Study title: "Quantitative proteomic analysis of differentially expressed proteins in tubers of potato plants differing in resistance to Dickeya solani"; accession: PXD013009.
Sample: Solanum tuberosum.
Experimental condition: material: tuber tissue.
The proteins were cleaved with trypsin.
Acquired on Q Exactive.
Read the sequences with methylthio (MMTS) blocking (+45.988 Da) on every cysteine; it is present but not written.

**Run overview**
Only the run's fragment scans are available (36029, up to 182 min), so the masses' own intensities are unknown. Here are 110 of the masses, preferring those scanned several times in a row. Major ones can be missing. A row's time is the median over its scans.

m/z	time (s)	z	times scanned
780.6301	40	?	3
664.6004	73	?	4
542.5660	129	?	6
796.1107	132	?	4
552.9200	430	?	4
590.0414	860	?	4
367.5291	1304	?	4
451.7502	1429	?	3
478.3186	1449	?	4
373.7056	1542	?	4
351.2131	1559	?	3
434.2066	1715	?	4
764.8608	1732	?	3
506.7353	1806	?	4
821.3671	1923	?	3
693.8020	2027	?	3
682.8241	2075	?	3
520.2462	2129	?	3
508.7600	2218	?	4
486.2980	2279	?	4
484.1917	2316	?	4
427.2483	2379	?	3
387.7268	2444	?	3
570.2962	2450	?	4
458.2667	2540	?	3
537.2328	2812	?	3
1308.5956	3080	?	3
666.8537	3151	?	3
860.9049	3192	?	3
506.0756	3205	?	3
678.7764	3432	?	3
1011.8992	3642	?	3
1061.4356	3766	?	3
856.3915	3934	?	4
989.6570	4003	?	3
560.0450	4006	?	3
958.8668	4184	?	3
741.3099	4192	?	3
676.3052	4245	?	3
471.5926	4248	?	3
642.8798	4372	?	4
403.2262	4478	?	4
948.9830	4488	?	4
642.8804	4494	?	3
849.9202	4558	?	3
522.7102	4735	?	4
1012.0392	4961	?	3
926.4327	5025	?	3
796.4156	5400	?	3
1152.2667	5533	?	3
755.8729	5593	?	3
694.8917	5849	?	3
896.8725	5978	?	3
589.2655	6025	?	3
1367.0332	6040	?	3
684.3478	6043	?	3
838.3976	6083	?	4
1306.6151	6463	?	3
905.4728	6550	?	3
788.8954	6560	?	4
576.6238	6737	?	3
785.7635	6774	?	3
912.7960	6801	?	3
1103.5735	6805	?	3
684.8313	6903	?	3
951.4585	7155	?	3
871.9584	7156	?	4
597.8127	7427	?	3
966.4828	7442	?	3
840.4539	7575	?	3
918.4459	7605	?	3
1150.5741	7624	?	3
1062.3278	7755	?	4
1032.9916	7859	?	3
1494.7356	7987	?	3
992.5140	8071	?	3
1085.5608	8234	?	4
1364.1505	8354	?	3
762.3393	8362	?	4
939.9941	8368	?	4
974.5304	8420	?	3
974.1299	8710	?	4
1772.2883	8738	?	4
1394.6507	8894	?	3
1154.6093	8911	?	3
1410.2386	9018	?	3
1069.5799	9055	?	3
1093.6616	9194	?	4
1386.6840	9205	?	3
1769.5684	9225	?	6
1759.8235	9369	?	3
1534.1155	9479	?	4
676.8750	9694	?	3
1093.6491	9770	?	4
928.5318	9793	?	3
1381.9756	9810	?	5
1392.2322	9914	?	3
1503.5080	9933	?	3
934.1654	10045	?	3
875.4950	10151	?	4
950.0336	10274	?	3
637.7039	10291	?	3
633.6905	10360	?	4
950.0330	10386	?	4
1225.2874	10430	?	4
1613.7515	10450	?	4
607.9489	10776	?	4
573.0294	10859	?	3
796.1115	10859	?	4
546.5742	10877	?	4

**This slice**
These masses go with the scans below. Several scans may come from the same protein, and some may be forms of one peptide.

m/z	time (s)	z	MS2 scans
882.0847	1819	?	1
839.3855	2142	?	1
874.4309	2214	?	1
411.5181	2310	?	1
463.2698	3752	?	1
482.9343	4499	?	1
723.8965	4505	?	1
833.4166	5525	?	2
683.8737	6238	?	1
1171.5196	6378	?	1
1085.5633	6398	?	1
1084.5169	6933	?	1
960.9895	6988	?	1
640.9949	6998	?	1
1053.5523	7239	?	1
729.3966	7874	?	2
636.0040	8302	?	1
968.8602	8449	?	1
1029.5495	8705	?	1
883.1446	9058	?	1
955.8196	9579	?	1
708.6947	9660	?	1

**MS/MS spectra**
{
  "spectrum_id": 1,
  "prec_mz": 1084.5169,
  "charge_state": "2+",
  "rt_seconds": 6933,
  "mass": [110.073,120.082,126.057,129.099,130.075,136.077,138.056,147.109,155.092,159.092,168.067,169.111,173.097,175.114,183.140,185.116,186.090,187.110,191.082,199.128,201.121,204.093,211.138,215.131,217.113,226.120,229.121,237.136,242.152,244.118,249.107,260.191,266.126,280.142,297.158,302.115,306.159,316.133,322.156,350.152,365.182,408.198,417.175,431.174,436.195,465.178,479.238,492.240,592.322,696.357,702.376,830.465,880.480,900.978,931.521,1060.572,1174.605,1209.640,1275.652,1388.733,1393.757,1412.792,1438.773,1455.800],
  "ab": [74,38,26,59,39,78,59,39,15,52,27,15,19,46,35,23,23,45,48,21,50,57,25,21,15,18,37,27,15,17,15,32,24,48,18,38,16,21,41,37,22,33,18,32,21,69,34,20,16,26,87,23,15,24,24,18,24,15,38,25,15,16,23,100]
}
Plausible peptides:
1. YWDWELTNETKPIWMR (confidence 0.99)
Annotated peaks:
* 136.08 = immonium Y
* 159.09 = immonium W
* 306.16 = y2+
* 322.16 = a2+
* 350.15 = b2+
* 465.18 = b3+
* 492.24 = y3+
* 702.38 = y5+
* 830.47 = y6+
* 931.52 = y7+
* 1060.57 = y8+
* 1174.61 = y9+
* 1275.65 = y10+
* 1388.73 = y11+

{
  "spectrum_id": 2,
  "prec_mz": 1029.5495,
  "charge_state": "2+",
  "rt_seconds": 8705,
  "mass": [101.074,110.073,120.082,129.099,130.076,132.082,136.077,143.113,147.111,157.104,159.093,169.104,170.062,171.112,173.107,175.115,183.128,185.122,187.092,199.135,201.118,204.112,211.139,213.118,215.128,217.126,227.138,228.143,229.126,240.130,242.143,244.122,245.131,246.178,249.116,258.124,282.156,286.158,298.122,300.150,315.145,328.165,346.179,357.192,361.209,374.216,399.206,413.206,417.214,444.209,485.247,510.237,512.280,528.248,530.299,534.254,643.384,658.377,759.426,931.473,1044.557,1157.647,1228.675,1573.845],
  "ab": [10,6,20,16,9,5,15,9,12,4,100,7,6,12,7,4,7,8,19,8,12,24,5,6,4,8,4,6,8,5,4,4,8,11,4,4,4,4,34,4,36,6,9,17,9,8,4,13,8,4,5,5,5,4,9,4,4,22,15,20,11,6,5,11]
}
Plausible peptides:
1. GLWQPFTALLGDTPSIDVK (confidence 0.99)
Annotated peaks:
* 120.08 = immonium F
* 147.11 = y1+
* 159.09 = immonium W
* 171.11 = b2+
* 245.13 = internal PF
* 246.18 = y2+
* 315.15 = internal WQ
* 357.19 = b3+
* 361.21 = y3+
* 413.21 = internal PSID
* 417.21 = internal PFTA
* 485.25 = b4+
* 530.30 = internal PFTAL
* 643.38 = internal PFTALL
* 658.38 = y6+
* 759.43 = y7+
* 931.47 = y9+
* 1044.56 = y10+
* 1157.65 = y11+
* 1228.68 = y12+
* 1573.85 = y15+

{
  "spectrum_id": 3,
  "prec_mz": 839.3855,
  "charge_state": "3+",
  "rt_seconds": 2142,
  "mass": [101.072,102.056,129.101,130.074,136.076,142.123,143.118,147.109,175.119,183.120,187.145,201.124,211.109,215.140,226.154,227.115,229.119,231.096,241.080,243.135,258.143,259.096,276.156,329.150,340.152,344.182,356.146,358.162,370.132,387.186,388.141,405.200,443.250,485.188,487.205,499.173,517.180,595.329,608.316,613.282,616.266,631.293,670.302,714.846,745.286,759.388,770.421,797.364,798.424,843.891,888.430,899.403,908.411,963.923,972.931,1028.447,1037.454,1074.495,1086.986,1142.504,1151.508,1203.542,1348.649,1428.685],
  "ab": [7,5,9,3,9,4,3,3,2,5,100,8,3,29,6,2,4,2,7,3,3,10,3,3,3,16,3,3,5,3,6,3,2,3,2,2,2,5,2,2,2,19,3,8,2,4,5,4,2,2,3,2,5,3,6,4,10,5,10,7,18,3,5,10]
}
Plausible peptides:
1. TIEVEEEEEPKEGEEKPEEEK (confidence 0.99)
Annotated peaks:
* 102.06 = immonium E
* 129.10 = y1-H2O+
* 187.15 = a2+
* 201.12 = internal EV-CO
* 211.11 = internal EV-H2O
* 215.14 = b2+
* 226.15 = internal PK
* 229.12 = internal EV
* 243.14 = internal IE
* 258.14 = y2-H2O+
* 276.16 = y2+
* 340.15 = internal EVE-H2O
* 344.18 = b3+
* 356.15 = internal EEP
* 358.16 = internal EVE
* 387.19 = y3-H2O+
* 405.20 = y3+
* 443.25 = b4+
* 485.19 = internal EEEP
* 487.21 = internal EVEE
* 517.18 = internal EEEE
* 613.28 = y5-H2O+
* 631.29 = y5+
* 670.30 = internal PKEGEE
* 714.85 = y12++
* 759.39 = y6+
* 843.89 = y14++
* 888.43 = y7+
* 899.40 = y15-H2O++
* 908.41 = y15++
* 963.92 = y16-H2O++
* 972.93 = y16++
* 1028.45 = y17-H2O++
* 1037.45 = y17++
* 1074.50 = y9+
* 1086.99 = y18++
* 1142.50 = y19-H2O++
* 1151.51 = y19++
* 1203.54 = y10+
* 1428.69 = y12+

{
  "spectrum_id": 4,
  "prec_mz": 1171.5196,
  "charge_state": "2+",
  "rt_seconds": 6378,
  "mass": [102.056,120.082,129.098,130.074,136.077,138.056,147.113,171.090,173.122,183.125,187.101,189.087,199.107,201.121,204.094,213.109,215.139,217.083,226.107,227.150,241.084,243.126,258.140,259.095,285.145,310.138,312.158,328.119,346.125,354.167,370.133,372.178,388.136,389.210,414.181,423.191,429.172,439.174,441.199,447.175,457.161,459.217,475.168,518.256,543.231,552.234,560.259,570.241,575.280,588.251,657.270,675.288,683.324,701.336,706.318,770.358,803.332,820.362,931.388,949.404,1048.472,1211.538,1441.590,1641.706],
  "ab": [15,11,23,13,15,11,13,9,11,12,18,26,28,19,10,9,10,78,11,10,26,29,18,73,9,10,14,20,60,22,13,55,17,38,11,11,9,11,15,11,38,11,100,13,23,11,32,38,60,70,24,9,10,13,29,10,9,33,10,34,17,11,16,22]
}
Plausible peptides:
1. SEEELISLDDYVENMGENQK (confidence 0.99)
Annotated peaks:
* 102.06 = immonium E
* 136.08 = immonium Y
* 147.11 = y1+
* 189.09 = a2+
* 201.12 = internal IS
* 217.08 = b2+
* 241.08 = internal EE-H2O
* 259.10 = internal EE
* 346.13 = b3+
* 354.17 = internal EEL-H2O
* 372.18 = internal EEL
* 388.14 = internal EEE
* 389.21 = y3+
* 429.17 = internal GENQ
* 447.18 = a4+
* 457.16 = b4-H2O+
* 475.17 = b4+
* 518.26 = y4+
* 560.26 = a5+
* 570.24 = b5-H2O+
* 575.28 = y5+
* 588.25 = b5+
* 683.32 = b6-H2O+
* 701.34 = b6+
* 706.32 = y6+
* 770.36 = b7-H2O+
* 803.33 = y7-NH3+
* 820.36 = y7+
* 931.39 = y8-H2O+
* 949.40 = y8+
* 1048.47 = y9+
* 1211.54 = y10+
* 1441.59 = y12+
* 1641.71 = y14+

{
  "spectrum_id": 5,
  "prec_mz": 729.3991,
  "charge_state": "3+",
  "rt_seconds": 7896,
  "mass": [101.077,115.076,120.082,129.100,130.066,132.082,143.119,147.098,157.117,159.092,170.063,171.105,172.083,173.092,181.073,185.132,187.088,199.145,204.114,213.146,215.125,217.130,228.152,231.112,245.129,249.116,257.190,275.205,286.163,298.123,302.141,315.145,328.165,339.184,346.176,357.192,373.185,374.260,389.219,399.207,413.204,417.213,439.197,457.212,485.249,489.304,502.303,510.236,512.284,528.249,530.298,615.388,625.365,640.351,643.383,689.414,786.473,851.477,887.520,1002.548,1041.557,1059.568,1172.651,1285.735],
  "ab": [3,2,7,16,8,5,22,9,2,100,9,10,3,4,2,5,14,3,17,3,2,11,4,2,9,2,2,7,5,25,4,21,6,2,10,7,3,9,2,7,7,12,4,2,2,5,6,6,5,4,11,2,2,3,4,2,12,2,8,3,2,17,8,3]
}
Compared with scan 2, the neutral mass is about 128.09 Da heavier. Shared peaks include scan 2's b3+ and b4+. Shifted by that mass: that scan's y1+ to 275.21 (y2+ here), y3+ to 489.30 (y4+ here), y6+ to 786.47 (y7+ here), y7+ to 887.52 (y8+ here), y9+ to 1059.57 (y10+ here).
Plausible peptides:
1. GLWQPFTALLGDTPSIDVKK (confidence 0.99)
Annotated peaks:
* 120.08 = immonium F
* 143.12 = a2+
* 159.09 = immonium W
* 173.09 = internal TA
* 245.13 = internal PF
* 275.21 = y2+
* 315.15 = internal WQ
* 328.17 = internal PFT-H2O
* 339.18 = b3-H2O+
* 346.18 = internal PFT
* 357.19 = b3+
* 373.19 = internal QPF
* 413.20 = internal PSID
* 417.21 = internal PFTA
* 485.25 = b4+
* 489.30 = y4+
* 530.30 = internal PFTAL
* 643.38 = internal PFTALL
* 689.41 = y6+
* 786.47 = y7+
* 851.48 = y16++
* 887.52 = y8+
* 1002.55 = y9+
* 1041.56 = y10-H2O+
* 1059.57 = y10+
* 1172.65 = y11+
* 1285.74 = y12+

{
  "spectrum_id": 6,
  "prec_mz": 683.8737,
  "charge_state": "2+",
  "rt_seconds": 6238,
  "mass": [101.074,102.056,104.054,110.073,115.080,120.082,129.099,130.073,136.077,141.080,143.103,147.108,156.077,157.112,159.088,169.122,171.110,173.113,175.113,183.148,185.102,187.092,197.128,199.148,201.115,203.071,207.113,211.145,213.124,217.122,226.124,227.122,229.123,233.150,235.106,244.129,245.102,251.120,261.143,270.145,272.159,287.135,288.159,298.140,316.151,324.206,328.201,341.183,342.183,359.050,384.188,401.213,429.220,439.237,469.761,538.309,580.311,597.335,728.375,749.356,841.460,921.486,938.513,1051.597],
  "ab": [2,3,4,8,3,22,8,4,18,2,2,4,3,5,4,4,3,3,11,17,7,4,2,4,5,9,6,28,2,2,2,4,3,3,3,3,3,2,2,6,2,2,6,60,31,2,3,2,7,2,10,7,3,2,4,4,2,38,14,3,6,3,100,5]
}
Plausible peptides:
1. DSIIPLMPVPER (confidence 0.99)
Annotated peaks:
* 102.06 = immonium E
* 104.05 = immonium M
* 183.15 = internal IP-CO
* 197.13 = internal PV
* 211.15 = internal IP
* 287.14 = y2-NH3+
* 288.16 = a3+
* 298.14 = b3-H2O+
* 316.15 = b3+
* 342.18 = internal PLM
* 384.19 = y3-NH3+
* 401.21 = y3+
* 439.24 = internal PLMP
* 469.76 = y8++
* 538.31 = internal PLMPV
* 580.31 = y5-NH3+
* 597.34 = y5+
* 728.38 = y6+
* 841.46 = y7+
* 921.49 = y8-NH3+
* 938.51 = y8+
* 1051.60 = y9+

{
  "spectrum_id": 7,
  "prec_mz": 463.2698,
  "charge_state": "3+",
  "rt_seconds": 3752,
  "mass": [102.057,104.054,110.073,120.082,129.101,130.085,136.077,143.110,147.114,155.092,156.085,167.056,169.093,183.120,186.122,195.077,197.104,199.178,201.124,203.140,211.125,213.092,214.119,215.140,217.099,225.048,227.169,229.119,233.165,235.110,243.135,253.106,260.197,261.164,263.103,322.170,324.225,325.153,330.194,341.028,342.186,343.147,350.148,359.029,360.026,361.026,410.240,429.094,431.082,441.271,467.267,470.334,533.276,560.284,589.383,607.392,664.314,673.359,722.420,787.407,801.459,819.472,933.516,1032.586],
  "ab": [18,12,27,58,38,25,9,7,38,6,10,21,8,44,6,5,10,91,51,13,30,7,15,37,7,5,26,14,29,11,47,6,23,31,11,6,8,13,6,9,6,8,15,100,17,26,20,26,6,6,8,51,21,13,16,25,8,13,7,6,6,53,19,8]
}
Plausible peptides:
1. ILEVNPDHPIIK (confidence 0.98)
Annotated peaks:
* 102.06 = immonium E
* 110.07 = immonium H
* 129.10 = y1-H2O+
* 130.09 = y1-NH3+
* 147.11 = y1+
* 199.18 = a2+
* 260.20 = y2+
* 350.15 = internal PDH
* 410.24 = y7++
* 470.33 = y4+
* 560.28 = internal PDHPI
* 607.39 = y5+
* 722.42 = y6+
* 801.46 = y7-H2O+
* 819.47 = y7+
* 933.52 = y8+
* 1032.59 = y9+

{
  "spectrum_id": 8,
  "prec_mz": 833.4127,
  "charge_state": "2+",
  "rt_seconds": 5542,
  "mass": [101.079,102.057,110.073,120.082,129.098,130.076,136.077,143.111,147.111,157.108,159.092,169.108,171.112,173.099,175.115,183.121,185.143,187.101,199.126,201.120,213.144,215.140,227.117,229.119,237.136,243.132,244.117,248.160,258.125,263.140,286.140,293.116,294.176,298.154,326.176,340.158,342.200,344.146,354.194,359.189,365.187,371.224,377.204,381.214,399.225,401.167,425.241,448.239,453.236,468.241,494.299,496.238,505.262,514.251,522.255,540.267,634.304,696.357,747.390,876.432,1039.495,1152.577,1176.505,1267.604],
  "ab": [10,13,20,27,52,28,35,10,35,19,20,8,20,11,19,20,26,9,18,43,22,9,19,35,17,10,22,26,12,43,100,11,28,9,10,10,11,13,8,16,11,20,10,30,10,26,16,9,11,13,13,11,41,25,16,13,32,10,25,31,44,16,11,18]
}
Plausible peptides:
1. LGDLDLYEIEGAETK (confidence 0.99)
Annotated peaks:
* 102.06 = immonium E
* 136.08 = immonium Y
* 147.11 = y1+
* 171.11 = b2+
* 229.12 = internal DL
* 248.16 = y2+
* 286.14 = b3+
* 293.12 = internal YE
* 342.20 = internal LDL
* 344.15 = internal DLD
* 359.19 = y3-H2O+
* 377.20 = y3+
* 381.21 = b4-H2O+
* 399.23 = b4+
* 401.17 = internal GDLD
* 448.24 = y4+
* 496.24 = b5-H2O+
* 505.26 = y5+
* 514.25 = b5+
* 634.30 = y6+
* 747.39 = y7+
* 876.43 = y8+
* 1039.50 = y9+
* 1152.58 = y10+
* 1267.60 = y11+

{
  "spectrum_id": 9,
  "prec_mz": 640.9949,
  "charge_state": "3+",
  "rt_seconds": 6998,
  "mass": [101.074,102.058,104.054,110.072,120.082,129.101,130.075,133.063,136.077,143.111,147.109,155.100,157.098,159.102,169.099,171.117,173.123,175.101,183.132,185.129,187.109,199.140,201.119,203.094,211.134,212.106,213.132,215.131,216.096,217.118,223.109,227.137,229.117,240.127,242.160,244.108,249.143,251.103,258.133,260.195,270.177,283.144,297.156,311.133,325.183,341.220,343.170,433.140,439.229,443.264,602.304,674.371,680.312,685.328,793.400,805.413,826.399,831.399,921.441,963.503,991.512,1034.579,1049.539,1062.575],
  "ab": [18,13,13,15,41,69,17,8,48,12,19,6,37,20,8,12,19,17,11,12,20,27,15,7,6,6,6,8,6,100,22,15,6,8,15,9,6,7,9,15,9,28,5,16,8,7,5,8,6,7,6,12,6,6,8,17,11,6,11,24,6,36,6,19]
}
Plausible peptides:
1. NPLNYTQVSVMADDILK (confidence 0.90)
Annotated peaks:
* 104.05 = immonium M
* 129.10 = y1-H2O+
* 136.08 = immonium Y
* 212.11 = b2+
* 260.20 = y2+
* 325.18 = b3+
* 439.23 = b4+
* 674.37 = y6+
* 685.33 = b6-H2O+
* 805.41 = y7+
* 831.40 = b7+
* 991.51 = y9+

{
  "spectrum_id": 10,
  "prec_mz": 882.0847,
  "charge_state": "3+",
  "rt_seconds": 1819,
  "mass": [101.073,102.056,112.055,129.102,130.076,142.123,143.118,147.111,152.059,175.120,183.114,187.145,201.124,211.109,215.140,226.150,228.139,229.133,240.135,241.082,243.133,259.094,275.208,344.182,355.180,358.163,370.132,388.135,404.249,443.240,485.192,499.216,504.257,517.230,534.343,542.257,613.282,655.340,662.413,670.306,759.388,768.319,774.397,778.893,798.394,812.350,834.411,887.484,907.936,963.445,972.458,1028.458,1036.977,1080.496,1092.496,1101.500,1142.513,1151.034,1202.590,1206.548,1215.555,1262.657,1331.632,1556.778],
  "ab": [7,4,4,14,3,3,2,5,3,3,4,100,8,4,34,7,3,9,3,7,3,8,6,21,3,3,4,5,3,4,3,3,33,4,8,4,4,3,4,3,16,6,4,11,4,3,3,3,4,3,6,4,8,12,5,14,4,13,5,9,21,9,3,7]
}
Compared with scan 3, the neutral mass is about 128.10 Da heavier. Shared peaks include scan 3's b2+ and b3+. Shifted by that mass: that scan's y2+ to 404.25 (y3+ here), y5+ to 759.39 (y6+ here), y6+ to 887.48 (y7+ here), y9+ to 1202.59 (y10+ here), y10+ to 1331.63 (y11+ here).
Plausible peptides:
1. TIEVEEEEEPKEGEEKPEEEKK (confidence 0.99)
Annotated peaks:
* 102.06 = immonium E
* 129.10 = y1-H2O+
* 147.11 = y1+
* 187.15 = a2+
* 215.14 = b2+
* 241.08 = internal EE-H2O
* 243.13 = internal IE
* 259.09 = internal EE
* 275.21 = y2+
* 344.18 = b3+
* 358.16 = internal EVE
* 388.14 = internal EEE
* 404.25 = y3+
* 613.28 = internal PEEEK
* 670.31 = internal PKEGEE
* 759.39 = y6+
* 778.89 = y13++
* 834.41 = y14-H2O++
* 887.48 = y7+
* 907.94 = y15++
* 963.45 = y16-H2O++
* 972.46 = y16++
* 1028.46 = y17-NH3++
* 1036.98 = y17++
* 1092.50 = y18-H2O++
* 1101.50 = y18++
* 1142.51 = y19-NH3++
* 1151.03 = y19++
* 1202.59 = y10+
* 1206.55 = y20-H2O++
* 1215.56 = y20++
* 1331.63 = y11+
* 1556.78 = y13+

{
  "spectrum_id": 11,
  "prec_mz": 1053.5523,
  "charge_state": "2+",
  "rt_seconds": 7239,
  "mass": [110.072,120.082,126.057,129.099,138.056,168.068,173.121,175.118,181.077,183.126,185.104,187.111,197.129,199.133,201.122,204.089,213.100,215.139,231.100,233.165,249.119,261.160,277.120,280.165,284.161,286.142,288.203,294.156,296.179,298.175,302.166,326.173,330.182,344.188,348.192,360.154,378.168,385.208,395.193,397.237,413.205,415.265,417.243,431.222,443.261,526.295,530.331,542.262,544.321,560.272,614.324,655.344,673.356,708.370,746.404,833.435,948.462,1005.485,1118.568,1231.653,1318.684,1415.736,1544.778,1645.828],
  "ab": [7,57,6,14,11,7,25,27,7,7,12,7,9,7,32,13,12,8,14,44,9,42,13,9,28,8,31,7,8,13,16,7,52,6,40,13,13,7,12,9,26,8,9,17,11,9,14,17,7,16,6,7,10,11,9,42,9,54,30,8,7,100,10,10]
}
Plausible peptides:
1. FLSLTEPSLLGDSSELEIR (confidence 0.99)
Annotated peaks:
* 120.08 = immonium F
* 175.12 = y1+
* 197.13 = internal LT-H2O
* 201.12 = internal LS
* 215.14 = internal LT
* 231.10 = internal TE
* 233.17 = a2+
* 261.16 = b2+
* 280.17 = internal PSL-H2O
* 286.14 = internal LGD
* 288.20 = y2+
* 298.18 = internal PSL
* 330.18 = b3-H2O+
* 348.19 = b3+
* 417.24 = y3+
* 443.26 = b4-H2O+
* 530.33 = y4+
* 673.36 = b6-H2O+
* 708.37 = y13++
* 746.40 = y6+
* 833.44 = y7+
* 948.46 = y8+
* 1005.49 = y9+
* 1118.57 = y10+
* 1231.65 = y11+
* 1318.68 = y12+
* 1415.74 = y13+
* 1544.78 = y14+
* 1645.83 = y15+

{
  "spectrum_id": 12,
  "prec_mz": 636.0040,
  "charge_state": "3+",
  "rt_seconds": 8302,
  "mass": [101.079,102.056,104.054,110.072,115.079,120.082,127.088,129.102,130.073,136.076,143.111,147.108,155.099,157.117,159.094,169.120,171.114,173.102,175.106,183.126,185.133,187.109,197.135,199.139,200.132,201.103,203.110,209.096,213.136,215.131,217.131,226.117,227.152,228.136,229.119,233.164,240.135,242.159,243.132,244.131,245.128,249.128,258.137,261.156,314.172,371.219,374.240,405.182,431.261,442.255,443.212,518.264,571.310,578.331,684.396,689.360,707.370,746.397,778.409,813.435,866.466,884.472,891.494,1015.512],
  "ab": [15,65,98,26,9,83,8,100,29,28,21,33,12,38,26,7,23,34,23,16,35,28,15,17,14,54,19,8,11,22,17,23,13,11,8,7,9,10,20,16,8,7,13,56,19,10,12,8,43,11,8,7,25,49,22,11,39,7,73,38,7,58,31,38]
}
Plausible peptides:
1. KELAELEAMLAEFGLNK (confidence 0.99)
Annotated peaks:
* 102.06 = immonium E
* 104.05 = immonium M
* 120.08 = immonium F
* 129.10 = y1-H2O+
* 171.11 = internal GL
* 228.14 = internal LN
* 240.14 = b2-H2O+
* 243.13 = internal EL
* 244.13 = y2-NH3+
* 261.16 = y2+
* 314.17 = internal ELA
* 374.24 = y3+
* 431.26 = y4+
* 443.21 = internal ELAE
* 571.31 = b5+
* 578.33 = y5+
* 684.40 = b6+
* 689.36 = y6-H2O+
* 707.37 = y6+
* 778.41 = y7+
* 813.44 = b7+
* 866.47 = b8-H2O+
* 884.47 = b8+
* 891.49 = y8+
* 1015.51 = b9+

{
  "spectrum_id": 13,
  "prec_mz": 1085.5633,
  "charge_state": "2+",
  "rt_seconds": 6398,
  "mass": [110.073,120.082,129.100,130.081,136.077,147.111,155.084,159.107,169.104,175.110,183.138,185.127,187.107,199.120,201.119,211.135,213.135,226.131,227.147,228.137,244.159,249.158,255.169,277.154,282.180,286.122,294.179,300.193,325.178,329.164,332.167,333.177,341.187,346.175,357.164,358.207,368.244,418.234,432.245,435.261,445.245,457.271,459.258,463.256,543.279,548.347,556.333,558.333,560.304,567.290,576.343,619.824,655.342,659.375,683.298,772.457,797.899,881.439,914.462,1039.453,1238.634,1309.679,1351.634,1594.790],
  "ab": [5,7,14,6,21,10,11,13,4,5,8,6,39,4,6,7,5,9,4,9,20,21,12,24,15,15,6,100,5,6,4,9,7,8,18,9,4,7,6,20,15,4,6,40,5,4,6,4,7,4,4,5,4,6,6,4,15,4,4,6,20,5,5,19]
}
Plausible peptides:
1. SVLYIPGMAPLNNEDVVNPK (confidence 0.99)
Annotated peaks:
* 136.08 = immonium Y
* 147.11 = y1+
* 187.11 = b2+
* 228.14 = internal LN
* 249.16 = internal LY-CO
* 277.15 = internal LY
* 282.18 = b3-H2O+
* 286.12 = internal PGM
* 300.19 = b3+
* 341.19 = y3-NH3+
* 358.21 = y3+
* 435.26 = a4+
* 445.25 = b4-H2O+
* 457.27 = y4+
* 463.26 = b4+
* 548.35 = a5+
* 558.33 = b5-H2O+
* 576.34 = b5+
* 619.82 = y11++
* 655.34 = y12++
* 683.30 = internal PLNNED
* 797.90 = y15++
* 914.46 = y8+
* 1238.63 = y11+
* 1309.68 = y12+
* 1594.79 = y15+

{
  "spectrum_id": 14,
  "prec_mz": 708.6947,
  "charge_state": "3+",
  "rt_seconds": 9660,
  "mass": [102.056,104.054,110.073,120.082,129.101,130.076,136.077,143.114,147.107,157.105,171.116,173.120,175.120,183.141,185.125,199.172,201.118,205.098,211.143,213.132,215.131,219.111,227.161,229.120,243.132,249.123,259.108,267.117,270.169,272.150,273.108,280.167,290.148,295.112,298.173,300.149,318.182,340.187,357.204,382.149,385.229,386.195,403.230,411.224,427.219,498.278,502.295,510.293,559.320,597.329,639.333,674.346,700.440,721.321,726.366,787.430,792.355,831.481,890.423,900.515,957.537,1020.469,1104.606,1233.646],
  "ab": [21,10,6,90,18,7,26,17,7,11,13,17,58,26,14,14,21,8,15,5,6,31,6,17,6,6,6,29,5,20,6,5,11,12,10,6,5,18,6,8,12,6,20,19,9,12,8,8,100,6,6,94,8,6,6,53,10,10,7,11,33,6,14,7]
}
Plausible peptides:
1. YMSPIEAVEFGLIDGVIDR (confidence 0.99)
Annotated peaks:
* 102.06 = immonium E
* 104.05 = immonium M
* 120.08 = immonium F
* 136.08 = immonium Y
* 175.12 = y1+
* 205.10 = internal FG
* 211.14 = internal PI
* 229.12 = internal VE
* 243.13 = internal IE
* 267.12 = a2+
* 280.17 = y5++
* 290.15 = y2+
* 295.11 = b2+
* 318.18 = internal FGL
* 340.19 = internal PIE
* 382.15 = b3+
* 403.23 = y3+
* 411.22 = internal PIEA
* 427.22 = internal SPIE
* 502.30 = y4+
* 510.29 = internal PIEAV
* 559.32 = y5+
* 639.33 = internal PIEAVE
* 674.35 = y6+
* 721.32 = b6+
* 787.43 = y7+
* 792.36 = b7+
* 900.52 = y8+
* 957.54 = y9+
* 1020.47 = b9+
* 1104.61 = y10+
* 1233.65 = y11+

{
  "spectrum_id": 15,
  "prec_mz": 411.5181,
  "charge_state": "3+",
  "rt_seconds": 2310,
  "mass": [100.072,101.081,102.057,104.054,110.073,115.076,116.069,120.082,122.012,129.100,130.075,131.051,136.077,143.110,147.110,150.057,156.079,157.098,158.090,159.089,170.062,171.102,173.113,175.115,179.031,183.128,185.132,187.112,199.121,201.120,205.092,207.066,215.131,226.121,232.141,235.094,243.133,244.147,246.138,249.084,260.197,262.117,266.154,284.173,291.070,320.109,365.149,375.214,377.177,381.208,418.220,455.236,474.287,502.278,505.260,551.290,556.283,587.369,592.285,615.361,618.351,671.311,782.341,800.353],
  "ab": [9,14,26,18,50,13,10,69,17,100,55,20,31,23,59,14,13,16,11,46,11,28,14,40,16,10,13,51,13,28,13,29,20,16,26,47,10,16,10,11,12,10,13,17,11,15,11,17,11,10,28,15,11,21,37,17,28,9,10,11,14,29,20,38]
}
Plausible peptides:
1. LGCIEDTGNHK (confidence 0.99)
Annotated peaks:
* 110.07 = immonium H
* 284.17 = y2+
* 320.11 = b3+
* 455.24 = y4+
* 556.28 = y5+
* 671.31 = y6+
* 782.34 = y7-H2O+
* 800.35 = y7+

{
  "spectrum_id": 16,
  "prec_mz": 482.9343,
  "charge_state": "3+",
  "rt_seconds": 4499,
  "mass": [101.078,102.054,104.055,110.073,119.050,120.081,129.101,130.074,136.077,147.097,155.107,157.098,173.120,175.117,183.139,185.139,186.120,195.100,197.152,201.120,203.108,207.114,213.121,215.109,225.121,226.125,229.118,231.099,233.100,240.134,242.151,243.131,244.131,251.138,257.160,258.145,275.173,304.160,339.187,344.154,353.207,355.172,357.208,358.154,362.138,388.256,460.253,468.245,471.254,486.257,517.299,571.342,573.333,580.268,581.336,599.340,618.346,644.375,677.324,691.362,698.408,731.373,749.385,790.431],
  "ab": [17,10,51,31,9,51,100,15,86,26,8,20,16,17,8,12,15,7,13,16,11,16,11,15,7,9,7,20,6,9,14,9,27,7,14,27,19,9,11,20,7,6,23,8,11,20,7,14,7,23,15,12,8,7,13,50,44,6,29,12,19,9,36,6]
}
Plausible peptides:
1. KDIELVMTELQK (confidence 0.99)
Annotated peaks:
* 102.05 = immonium E
* 104.06 = immonium M
* 129.10 = y1-H2O+
* 186.12 = y3-NH3++
* 244.13 = b2+
* 257.16 = y2-H2O+
* 258.15 = y2-NH3+
* 275.17 = y2+
* 362.14 = internal MTE
* 388.26 = y3+
* 468.25 = b4-H2O+
* 486.26 = b4+
* 517.30 = y4+
* 571.34 = a5+
* 581.34 = b5-H2O+
* 599.34 = b5+
* 618.35 = y5+
* 698.41 = b6+
* 731.37 = y6-H2O+
* 749.39 = y6+

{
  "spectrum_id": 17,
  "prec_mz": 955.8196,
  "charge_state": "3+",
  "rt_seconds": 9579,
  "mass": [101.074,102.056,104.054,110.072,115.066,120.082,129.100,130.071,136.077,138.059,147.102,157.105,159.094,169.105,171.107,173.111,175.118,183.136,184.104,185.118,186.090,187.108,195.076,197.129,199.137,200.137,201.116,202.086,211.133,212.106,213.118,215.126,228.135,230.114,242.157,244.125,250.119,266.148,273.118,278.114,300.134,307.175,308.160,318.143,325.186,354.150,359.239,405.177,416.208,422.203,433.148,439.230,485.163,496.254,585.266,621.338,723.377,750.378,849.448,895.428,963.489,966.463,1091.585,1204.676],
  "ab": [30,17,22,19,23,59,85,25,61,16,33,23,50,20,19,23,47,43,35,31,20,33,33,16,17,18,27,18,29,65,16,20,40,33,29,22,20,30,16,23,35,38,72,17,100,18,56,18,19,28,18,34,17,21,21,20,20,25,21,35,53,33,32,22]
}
Relative to scan 9, this peptide measures about 944.47 Da heavier. Shared peaks include that scan's b2+, b3+ and b4+. Moved by the same mass: scan 9's y2+ to 1204.68 (y10+ here).
Plausible peptides:
1. NPLNYTQVSVMADDILKNVEFDALR (confidence 0.90)
Annotated peaks:
* 102.06 = immonium E
* 104.05 = immonium M
* 120.08 = immonium F
* 136.08 = immonium Y
* 175.12 = y1+
* 187.11 = internal VS
* 195.08 = b2-NH3+
* 212.11 = b2+
* 228.14 = internal LN
* 230.11 = internal TQ
* 250.12 = internal NY-CO
* 278.11 = internal NY
* 307.18 = b3-H2O+
* 308.16 = b3-NH3+
* 325.19 = b3+
* 359.24 = y3+
* 422.20 = b4-NH3+
* 439.23 = b4+
* 585.27 = b5-NH3+
* 621.34 = y5+
* 750.38 = y6+
* 849.45 = y7+
* 963.49 = y8+
* 1091.59 = y9+
* 1204.68 = y10+

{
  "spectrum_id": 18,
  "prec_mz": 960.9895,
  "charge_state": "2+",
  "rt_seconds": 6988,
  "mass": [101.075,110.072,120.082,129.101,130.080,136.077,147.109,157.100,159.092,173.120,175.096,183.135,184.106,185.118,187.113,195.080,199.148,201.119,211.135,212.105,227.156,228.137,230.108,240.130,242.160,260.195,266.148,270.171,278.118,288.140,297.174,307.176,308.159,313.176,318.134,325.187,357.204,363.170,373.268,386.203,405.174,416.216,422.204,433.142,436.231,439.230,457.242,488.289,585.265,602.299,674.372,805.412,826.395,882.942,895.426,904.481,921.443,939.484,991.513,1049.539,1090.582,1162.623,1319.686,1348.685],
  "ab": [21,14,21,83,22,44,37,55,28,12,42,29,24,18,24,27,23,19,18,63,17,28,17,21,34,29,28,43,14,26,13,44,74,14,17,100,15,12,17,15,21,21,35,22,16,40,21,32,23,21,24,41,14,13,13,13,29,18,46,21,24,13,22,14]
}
Same neutral mass as scan 9, in a different charge state and at about the same time. Recurring here: scan 9's b2+, b3+, b4+, y2+, y6+, y7+ and y9+.
Plausible peptides:
1. NPLNYTQVSVMADDILK (confidence 0.99)
Annotated peaks:
* 129.10 = y1-H2O+
* 136.08 = immonium Y
* 184.11 = a2+
* 212.11 = b2+
* 260.20 = y2+
* 307.18 = b3-H2O+
* 308.16 = b3-NH3+
* 325.19 = b3+
* 416.22 = internal TQVS
* 422.20 = b4-NH3+
* 433.14 = internal MADD
* 439.23 = b4+
* 585.27 = b5-NH3+
* 602.30 = b5+
* 674.37 = y6+
* 805.41 = y7+
* 904.48 = y8+
* 991.51 = y9+
* 1090.58 = y10+
* 1319.69 = y12+

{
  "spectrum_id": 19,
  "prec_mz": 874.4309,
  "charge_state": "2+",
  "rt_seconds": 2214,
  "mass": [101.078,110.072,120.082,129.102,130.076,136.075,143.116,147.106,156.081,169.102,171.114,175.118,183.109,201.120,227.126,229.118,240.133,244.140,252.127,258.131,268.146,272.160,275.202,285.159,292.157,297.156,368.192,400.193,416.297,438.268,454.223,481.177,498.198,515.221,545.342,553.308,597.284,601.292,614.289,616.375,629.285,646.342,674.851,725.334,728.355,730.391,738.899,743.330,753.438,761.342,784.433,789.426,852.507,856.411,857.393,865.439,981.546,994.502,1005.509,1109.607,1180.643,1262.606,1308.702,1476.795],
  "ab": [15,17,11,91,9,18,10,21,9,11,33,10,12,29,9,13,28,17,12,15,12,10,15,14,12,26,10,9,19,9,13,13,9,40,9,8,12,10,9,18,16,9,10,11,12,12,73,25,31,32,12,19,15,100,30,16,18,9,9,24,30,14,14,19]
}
Plausible peptides:
1. EVEKEQYQEFYKK (confidence 0.90)
Annotated peaks:
* 120.08 = immonium F
* 129.10 = y1-H2O+
* 136.08 = immonium Y
* 201.12 = a2+
* 229.12 = b2+
* 438.27 = y3+
* 597.28 = b5-H2O+
* 725.33 = b6-H2O+
* 865.44 = prec-H2O++
* 1005.51 = y7+
* 1262.61 = y9+
Likely also present: VATPAQAQEVHAELRK/2 at m/z 874.48, with b2+ 171.11, b3+ 272.16, y3+ 416.30, y4+ 545.34, y5+ 616.38, y6+ 753.44, y7+ 852.51, y8+ 981.55, y9+ 1109.61, y10+ 1180.64, y11+ 1308.70, y13+ 1476.80

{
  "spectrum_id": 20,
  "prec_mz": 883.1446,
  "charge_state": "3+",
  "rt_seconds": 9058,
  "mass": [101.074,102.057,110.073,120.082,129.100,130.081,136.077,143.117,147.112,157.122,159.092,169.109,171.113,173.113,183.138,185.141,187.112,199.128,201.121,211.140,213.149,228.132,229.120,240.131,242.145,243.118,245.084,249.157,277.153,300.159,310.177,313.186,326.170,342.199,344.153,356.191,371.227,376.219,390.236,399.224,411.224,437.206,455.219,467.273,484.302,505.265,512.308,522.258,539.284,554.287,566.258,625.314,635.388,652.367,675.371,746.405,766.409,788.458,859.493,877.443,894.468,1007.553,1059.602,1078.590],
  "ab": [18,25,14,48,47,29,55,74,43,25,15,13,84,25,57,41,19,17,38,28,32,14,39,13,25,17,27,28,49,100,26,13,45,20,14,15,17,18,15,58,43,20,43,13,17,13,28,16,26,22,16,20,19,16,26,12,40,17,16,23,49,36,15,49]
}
Plausible peptides:
1. GIEVLYLVEPIDEVAIQNLQTYK (confidence 0.99)
Annotated peaks:
* 102.06 = immonium E
* 136.08 = immonium Y
* 143.12 = a2+
* 147.11 = y1+
* 171.11 = b2+
* 229.12 = internal EV
* 277.15 = internal LY
* 300.16 = b3+
* 310.18 = y2+
* 313.19 = internal AIQ
* 326.17 = internal VEP
* 356.19 = internal IQN
* 371.23 = a4+
* 390.24 = internal LYL
* 399.22 = b4+
* 411.22 = y3+
* 505.27 = internal EVLY
* 512.31 = b5+
* 522.26 = y4-NH3+
* 539.28 = y4+
* 652.37 = y5+
* 675.37 = b6+
* 766.41 = y6+
* 788.46 = b7+
* 877.44 = y7-NH3+
* 894.47 = y7+
* 1007.55 = y8+
* 1078.59 = y9+

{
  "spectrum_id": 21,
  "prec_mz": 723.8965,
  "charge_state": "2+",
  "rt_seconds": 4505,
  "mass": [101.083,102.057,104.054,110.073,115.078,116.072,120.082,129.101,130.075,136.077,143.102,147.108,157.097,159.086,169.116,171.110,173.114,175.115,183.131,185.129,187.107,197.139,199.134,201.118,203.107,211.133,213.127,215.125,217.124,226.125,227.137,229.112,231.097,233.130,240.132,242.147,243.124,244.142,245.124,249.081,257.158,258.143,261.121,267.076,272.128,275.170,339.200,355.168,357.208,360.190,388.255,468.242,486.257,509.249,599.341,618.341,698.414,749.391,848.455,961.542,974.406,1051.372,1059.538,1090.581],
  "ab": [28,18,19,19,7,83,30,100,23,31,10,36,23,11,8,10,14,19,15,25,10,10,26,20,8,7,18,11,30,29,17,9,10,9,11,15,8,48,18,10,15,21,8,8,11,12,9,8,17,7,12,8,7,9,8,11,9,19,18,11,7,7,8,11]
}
The same neutral mass as scan 16, in a different charge state and at about the same time. The peaks in common include that scan's b4+, b5+, b6+, y2+, y3+, y5+ and y6+.
Plausible peptides:
1. KDIELVMTELQK (confidence 0.99)
Annotated peaks:
* 104.05 = immonium M
* 129.10 = y1-H2O+
* 258.14 = y2-NH3+
* 275.17 = y2+
* 339.20 = b3-H2O+
* 357.21 = b3+
* 388.26 = y3+
* 468.24 = b4-H2O+
* 486.26 = b4+
* 599.34 = b5+
* 618.34 = y5+
* 698.41 = b6+
* 749.39 = y6+
* 848.46 = y7+
* 961.54 = y8+
* 1059.54 = b9+
* 1090.58 = y9+

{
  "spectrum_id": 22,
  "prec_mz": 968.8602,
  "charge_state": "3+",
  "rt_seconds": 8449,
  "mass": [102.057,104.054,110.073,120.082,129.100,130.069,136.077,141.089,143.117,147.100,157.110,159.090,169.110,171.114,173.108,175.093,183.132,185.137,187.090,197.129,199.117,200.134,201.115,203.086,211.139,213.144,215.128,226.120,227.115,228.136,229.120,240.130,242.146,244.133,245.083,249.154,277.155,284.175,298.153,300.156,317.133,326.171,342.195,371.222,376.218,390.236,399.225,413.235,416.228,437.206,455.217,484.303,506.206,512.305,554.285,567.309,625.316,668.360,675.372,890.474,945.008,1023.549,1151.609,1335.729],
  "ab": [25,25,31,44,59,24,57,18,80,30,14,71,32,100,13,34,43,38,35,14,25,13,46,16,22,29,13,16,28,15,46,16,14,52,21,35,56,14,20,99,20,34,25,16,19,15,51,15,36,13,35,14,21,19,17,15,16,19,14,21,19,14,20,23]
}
Relative to scan 20, the neutral mass is about 257.15 Da heavier. Recurring here: that scan's b2+, b3+, b4+, b5+ and b6+. Moved by the same mass: that scan's y2+ to 567.31 (y4+ here), y3+ to 668.36 (y5+ here), y6+ to 1023.55 (y8+ here), y7+ to 1151.61 (y9+ here), y9+ to 1335.73 (y11+ here).
Plausible peptides:
1. GIEVLYLVEPIDEVAIQNLQTYKEK (confidence 0.90)
Annotated peaks:
* 102.06 = immonium E
* 130.07 = y2-NH3++
* 136.08 = immonium Y
* 143.12 = a2+
* 171.11 = b2+
* 300.16 = b3+
* 326.17 = y5-NH3++
* 390.24 = internal LYL
* 399.23 = b4+
* 455.22 = internal EPID
* 512.31 = b5+
* 554.29 = internal PIDEV
* 567.31 = y4+
* 625.32 = internal PIDEVA
* 668.36 = y5+
* 675.37 = b6+
* 945.01 = y16++
* 1023.55 = y8+
* 1151.61 = y9+
* 1335.73 = y11+

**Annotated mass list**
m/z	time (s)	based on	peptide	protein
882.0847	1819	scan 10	TIEVEEEEEPKEGEEKPEEEKK	Histidine kinase/HSP90-like ATPase domain-containing protein (A0ABQ7UWG8)
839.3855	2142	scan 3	TIEVEEEEEPKEGEEKPEEEK	Histidine kinase/HSP90-like ATPase domain-containing protein (A0ABQ7UWG8)
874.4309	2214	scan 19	EVEKEQYQEFYKK	Histidine kinase/HSP90-like ATPase domain-containing protein (A0ABQ7UWG8)
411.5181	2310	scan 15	LGCIEDTGNHK	Histidine kinase/HSP90-like ATPase domain-containing protein (A0ABQ7UWG8)
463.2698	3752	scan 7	ILEVNPDHPIIK	Histidine kinase/HSP90-like ATPase domain-containing protein (A0ABQ7UWG8)
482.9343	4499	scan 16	KDIELVMTELQK	F-ATPase gamma subunit (A0ABQ7VF72)
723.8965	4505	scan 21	KDIELVMTELQK	F-ATPase gamma subunit (A0ABQ7VF72)
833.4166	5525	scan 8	LGDLDLYEIEGAETK	F-ATPase gamma subunit (A0ABQ7VF72)
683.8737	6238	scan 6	DSIIPLMPVPER	ATP-dependent Clp protease proteolytic subunit (M1D1J1)
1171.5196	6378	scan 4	SEEELISLDDYVENMGENQK	Histidine kinase/HSP90-like ATPase domain-containing protein (A0ABQ7UWG8)
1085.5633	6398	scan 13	SVLYIPGMAPLNNEDVVNPK	Histidine kinase/HSP90-like ATPase domain-containing protein (A0ABQ7UWG8)
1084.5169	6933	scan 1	YWDWELTNETKPIWMR	Histidine kinase/HSP90-like ATPase domain-containing protein (A0ABQ7UWG8)
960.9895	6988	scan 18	NPLNYTQVSVMADDILK	F-ATPase gamma subunit (A0ABQ7VF72)
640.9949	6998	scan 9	NPLNYTQVSVMADDILK	F-ATPase gamma subunit (A0ABQ7VF72)
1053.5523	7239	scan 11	FLSLTEPSLLGDSSELEIR	Histidine kinase/HSP90-like ATPase domain-containing protein (A0ABQ7UWG8)
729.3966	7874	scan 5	GLWQPFTALLGDTPSIDVKK	F-ATPase gamma subunit (A0ABQ7VF72)
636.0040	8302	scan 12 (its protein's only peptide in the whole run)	KELAELEAMLAEFGLNK	Uncharacterized protein (A0ABQ7UX13) (rests on one peptide)
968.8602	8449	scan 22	GIEVLYLVEPIDEVAIQNLQTYKEK	Histidine kinase/HSP90-like ATPase domain-containing protein (A0ABQ7UWG8)
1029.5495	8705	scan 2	GLWQPFTALLGDTPSIDVK	F-ATPase gamma subunit (A0ABQ7VF72)
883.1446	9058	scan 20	GIEVLYLVEPIDEVAIQNLQTYK	Histidine kinase/HSP90-like ATPase domain-containing protein (A0ABQ7UWG8)
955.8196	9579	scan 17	NPLNYTQVSVMADDILKNVEFDALR	F-ATPase gamma subunit (A0ABQ7VF72)
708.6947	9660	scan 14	YMSPIEAVEFGLIDGVIDR	ATP-dependent Clp protease proteolytic subunit (M1D1J1)

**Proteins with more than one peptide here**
- Scans 1, 3, 4, 7, 10, 11, 13, 15, 19, 20 and 22: 11 peptides of Histidine kinase/HSP90-like ATPase domain-containing protein (KY290_026455, A0ABQ7UWG8). These scans cover residues 128-146, 303-324, 334-349, 353-365, 389-408, 501-511, 524-543, 569-593 and 685-696 of its 797 residues.
- Scans 2, 5, 8, 9, 16, 17, 18 and 21: 6 peptides of F-ATPase gamma subunit (KY290_018790, A0ABQ7VF72). These scans cover residues 86-105, 162-198 and 233-247 of its 324 residues.
- Scans 6 and 14: 2 peptides of ATP-dependent Clp protease proteolytic subunit (LOC102605723, M1D1J1). These scans cover residues 241-271 of its 299 residues.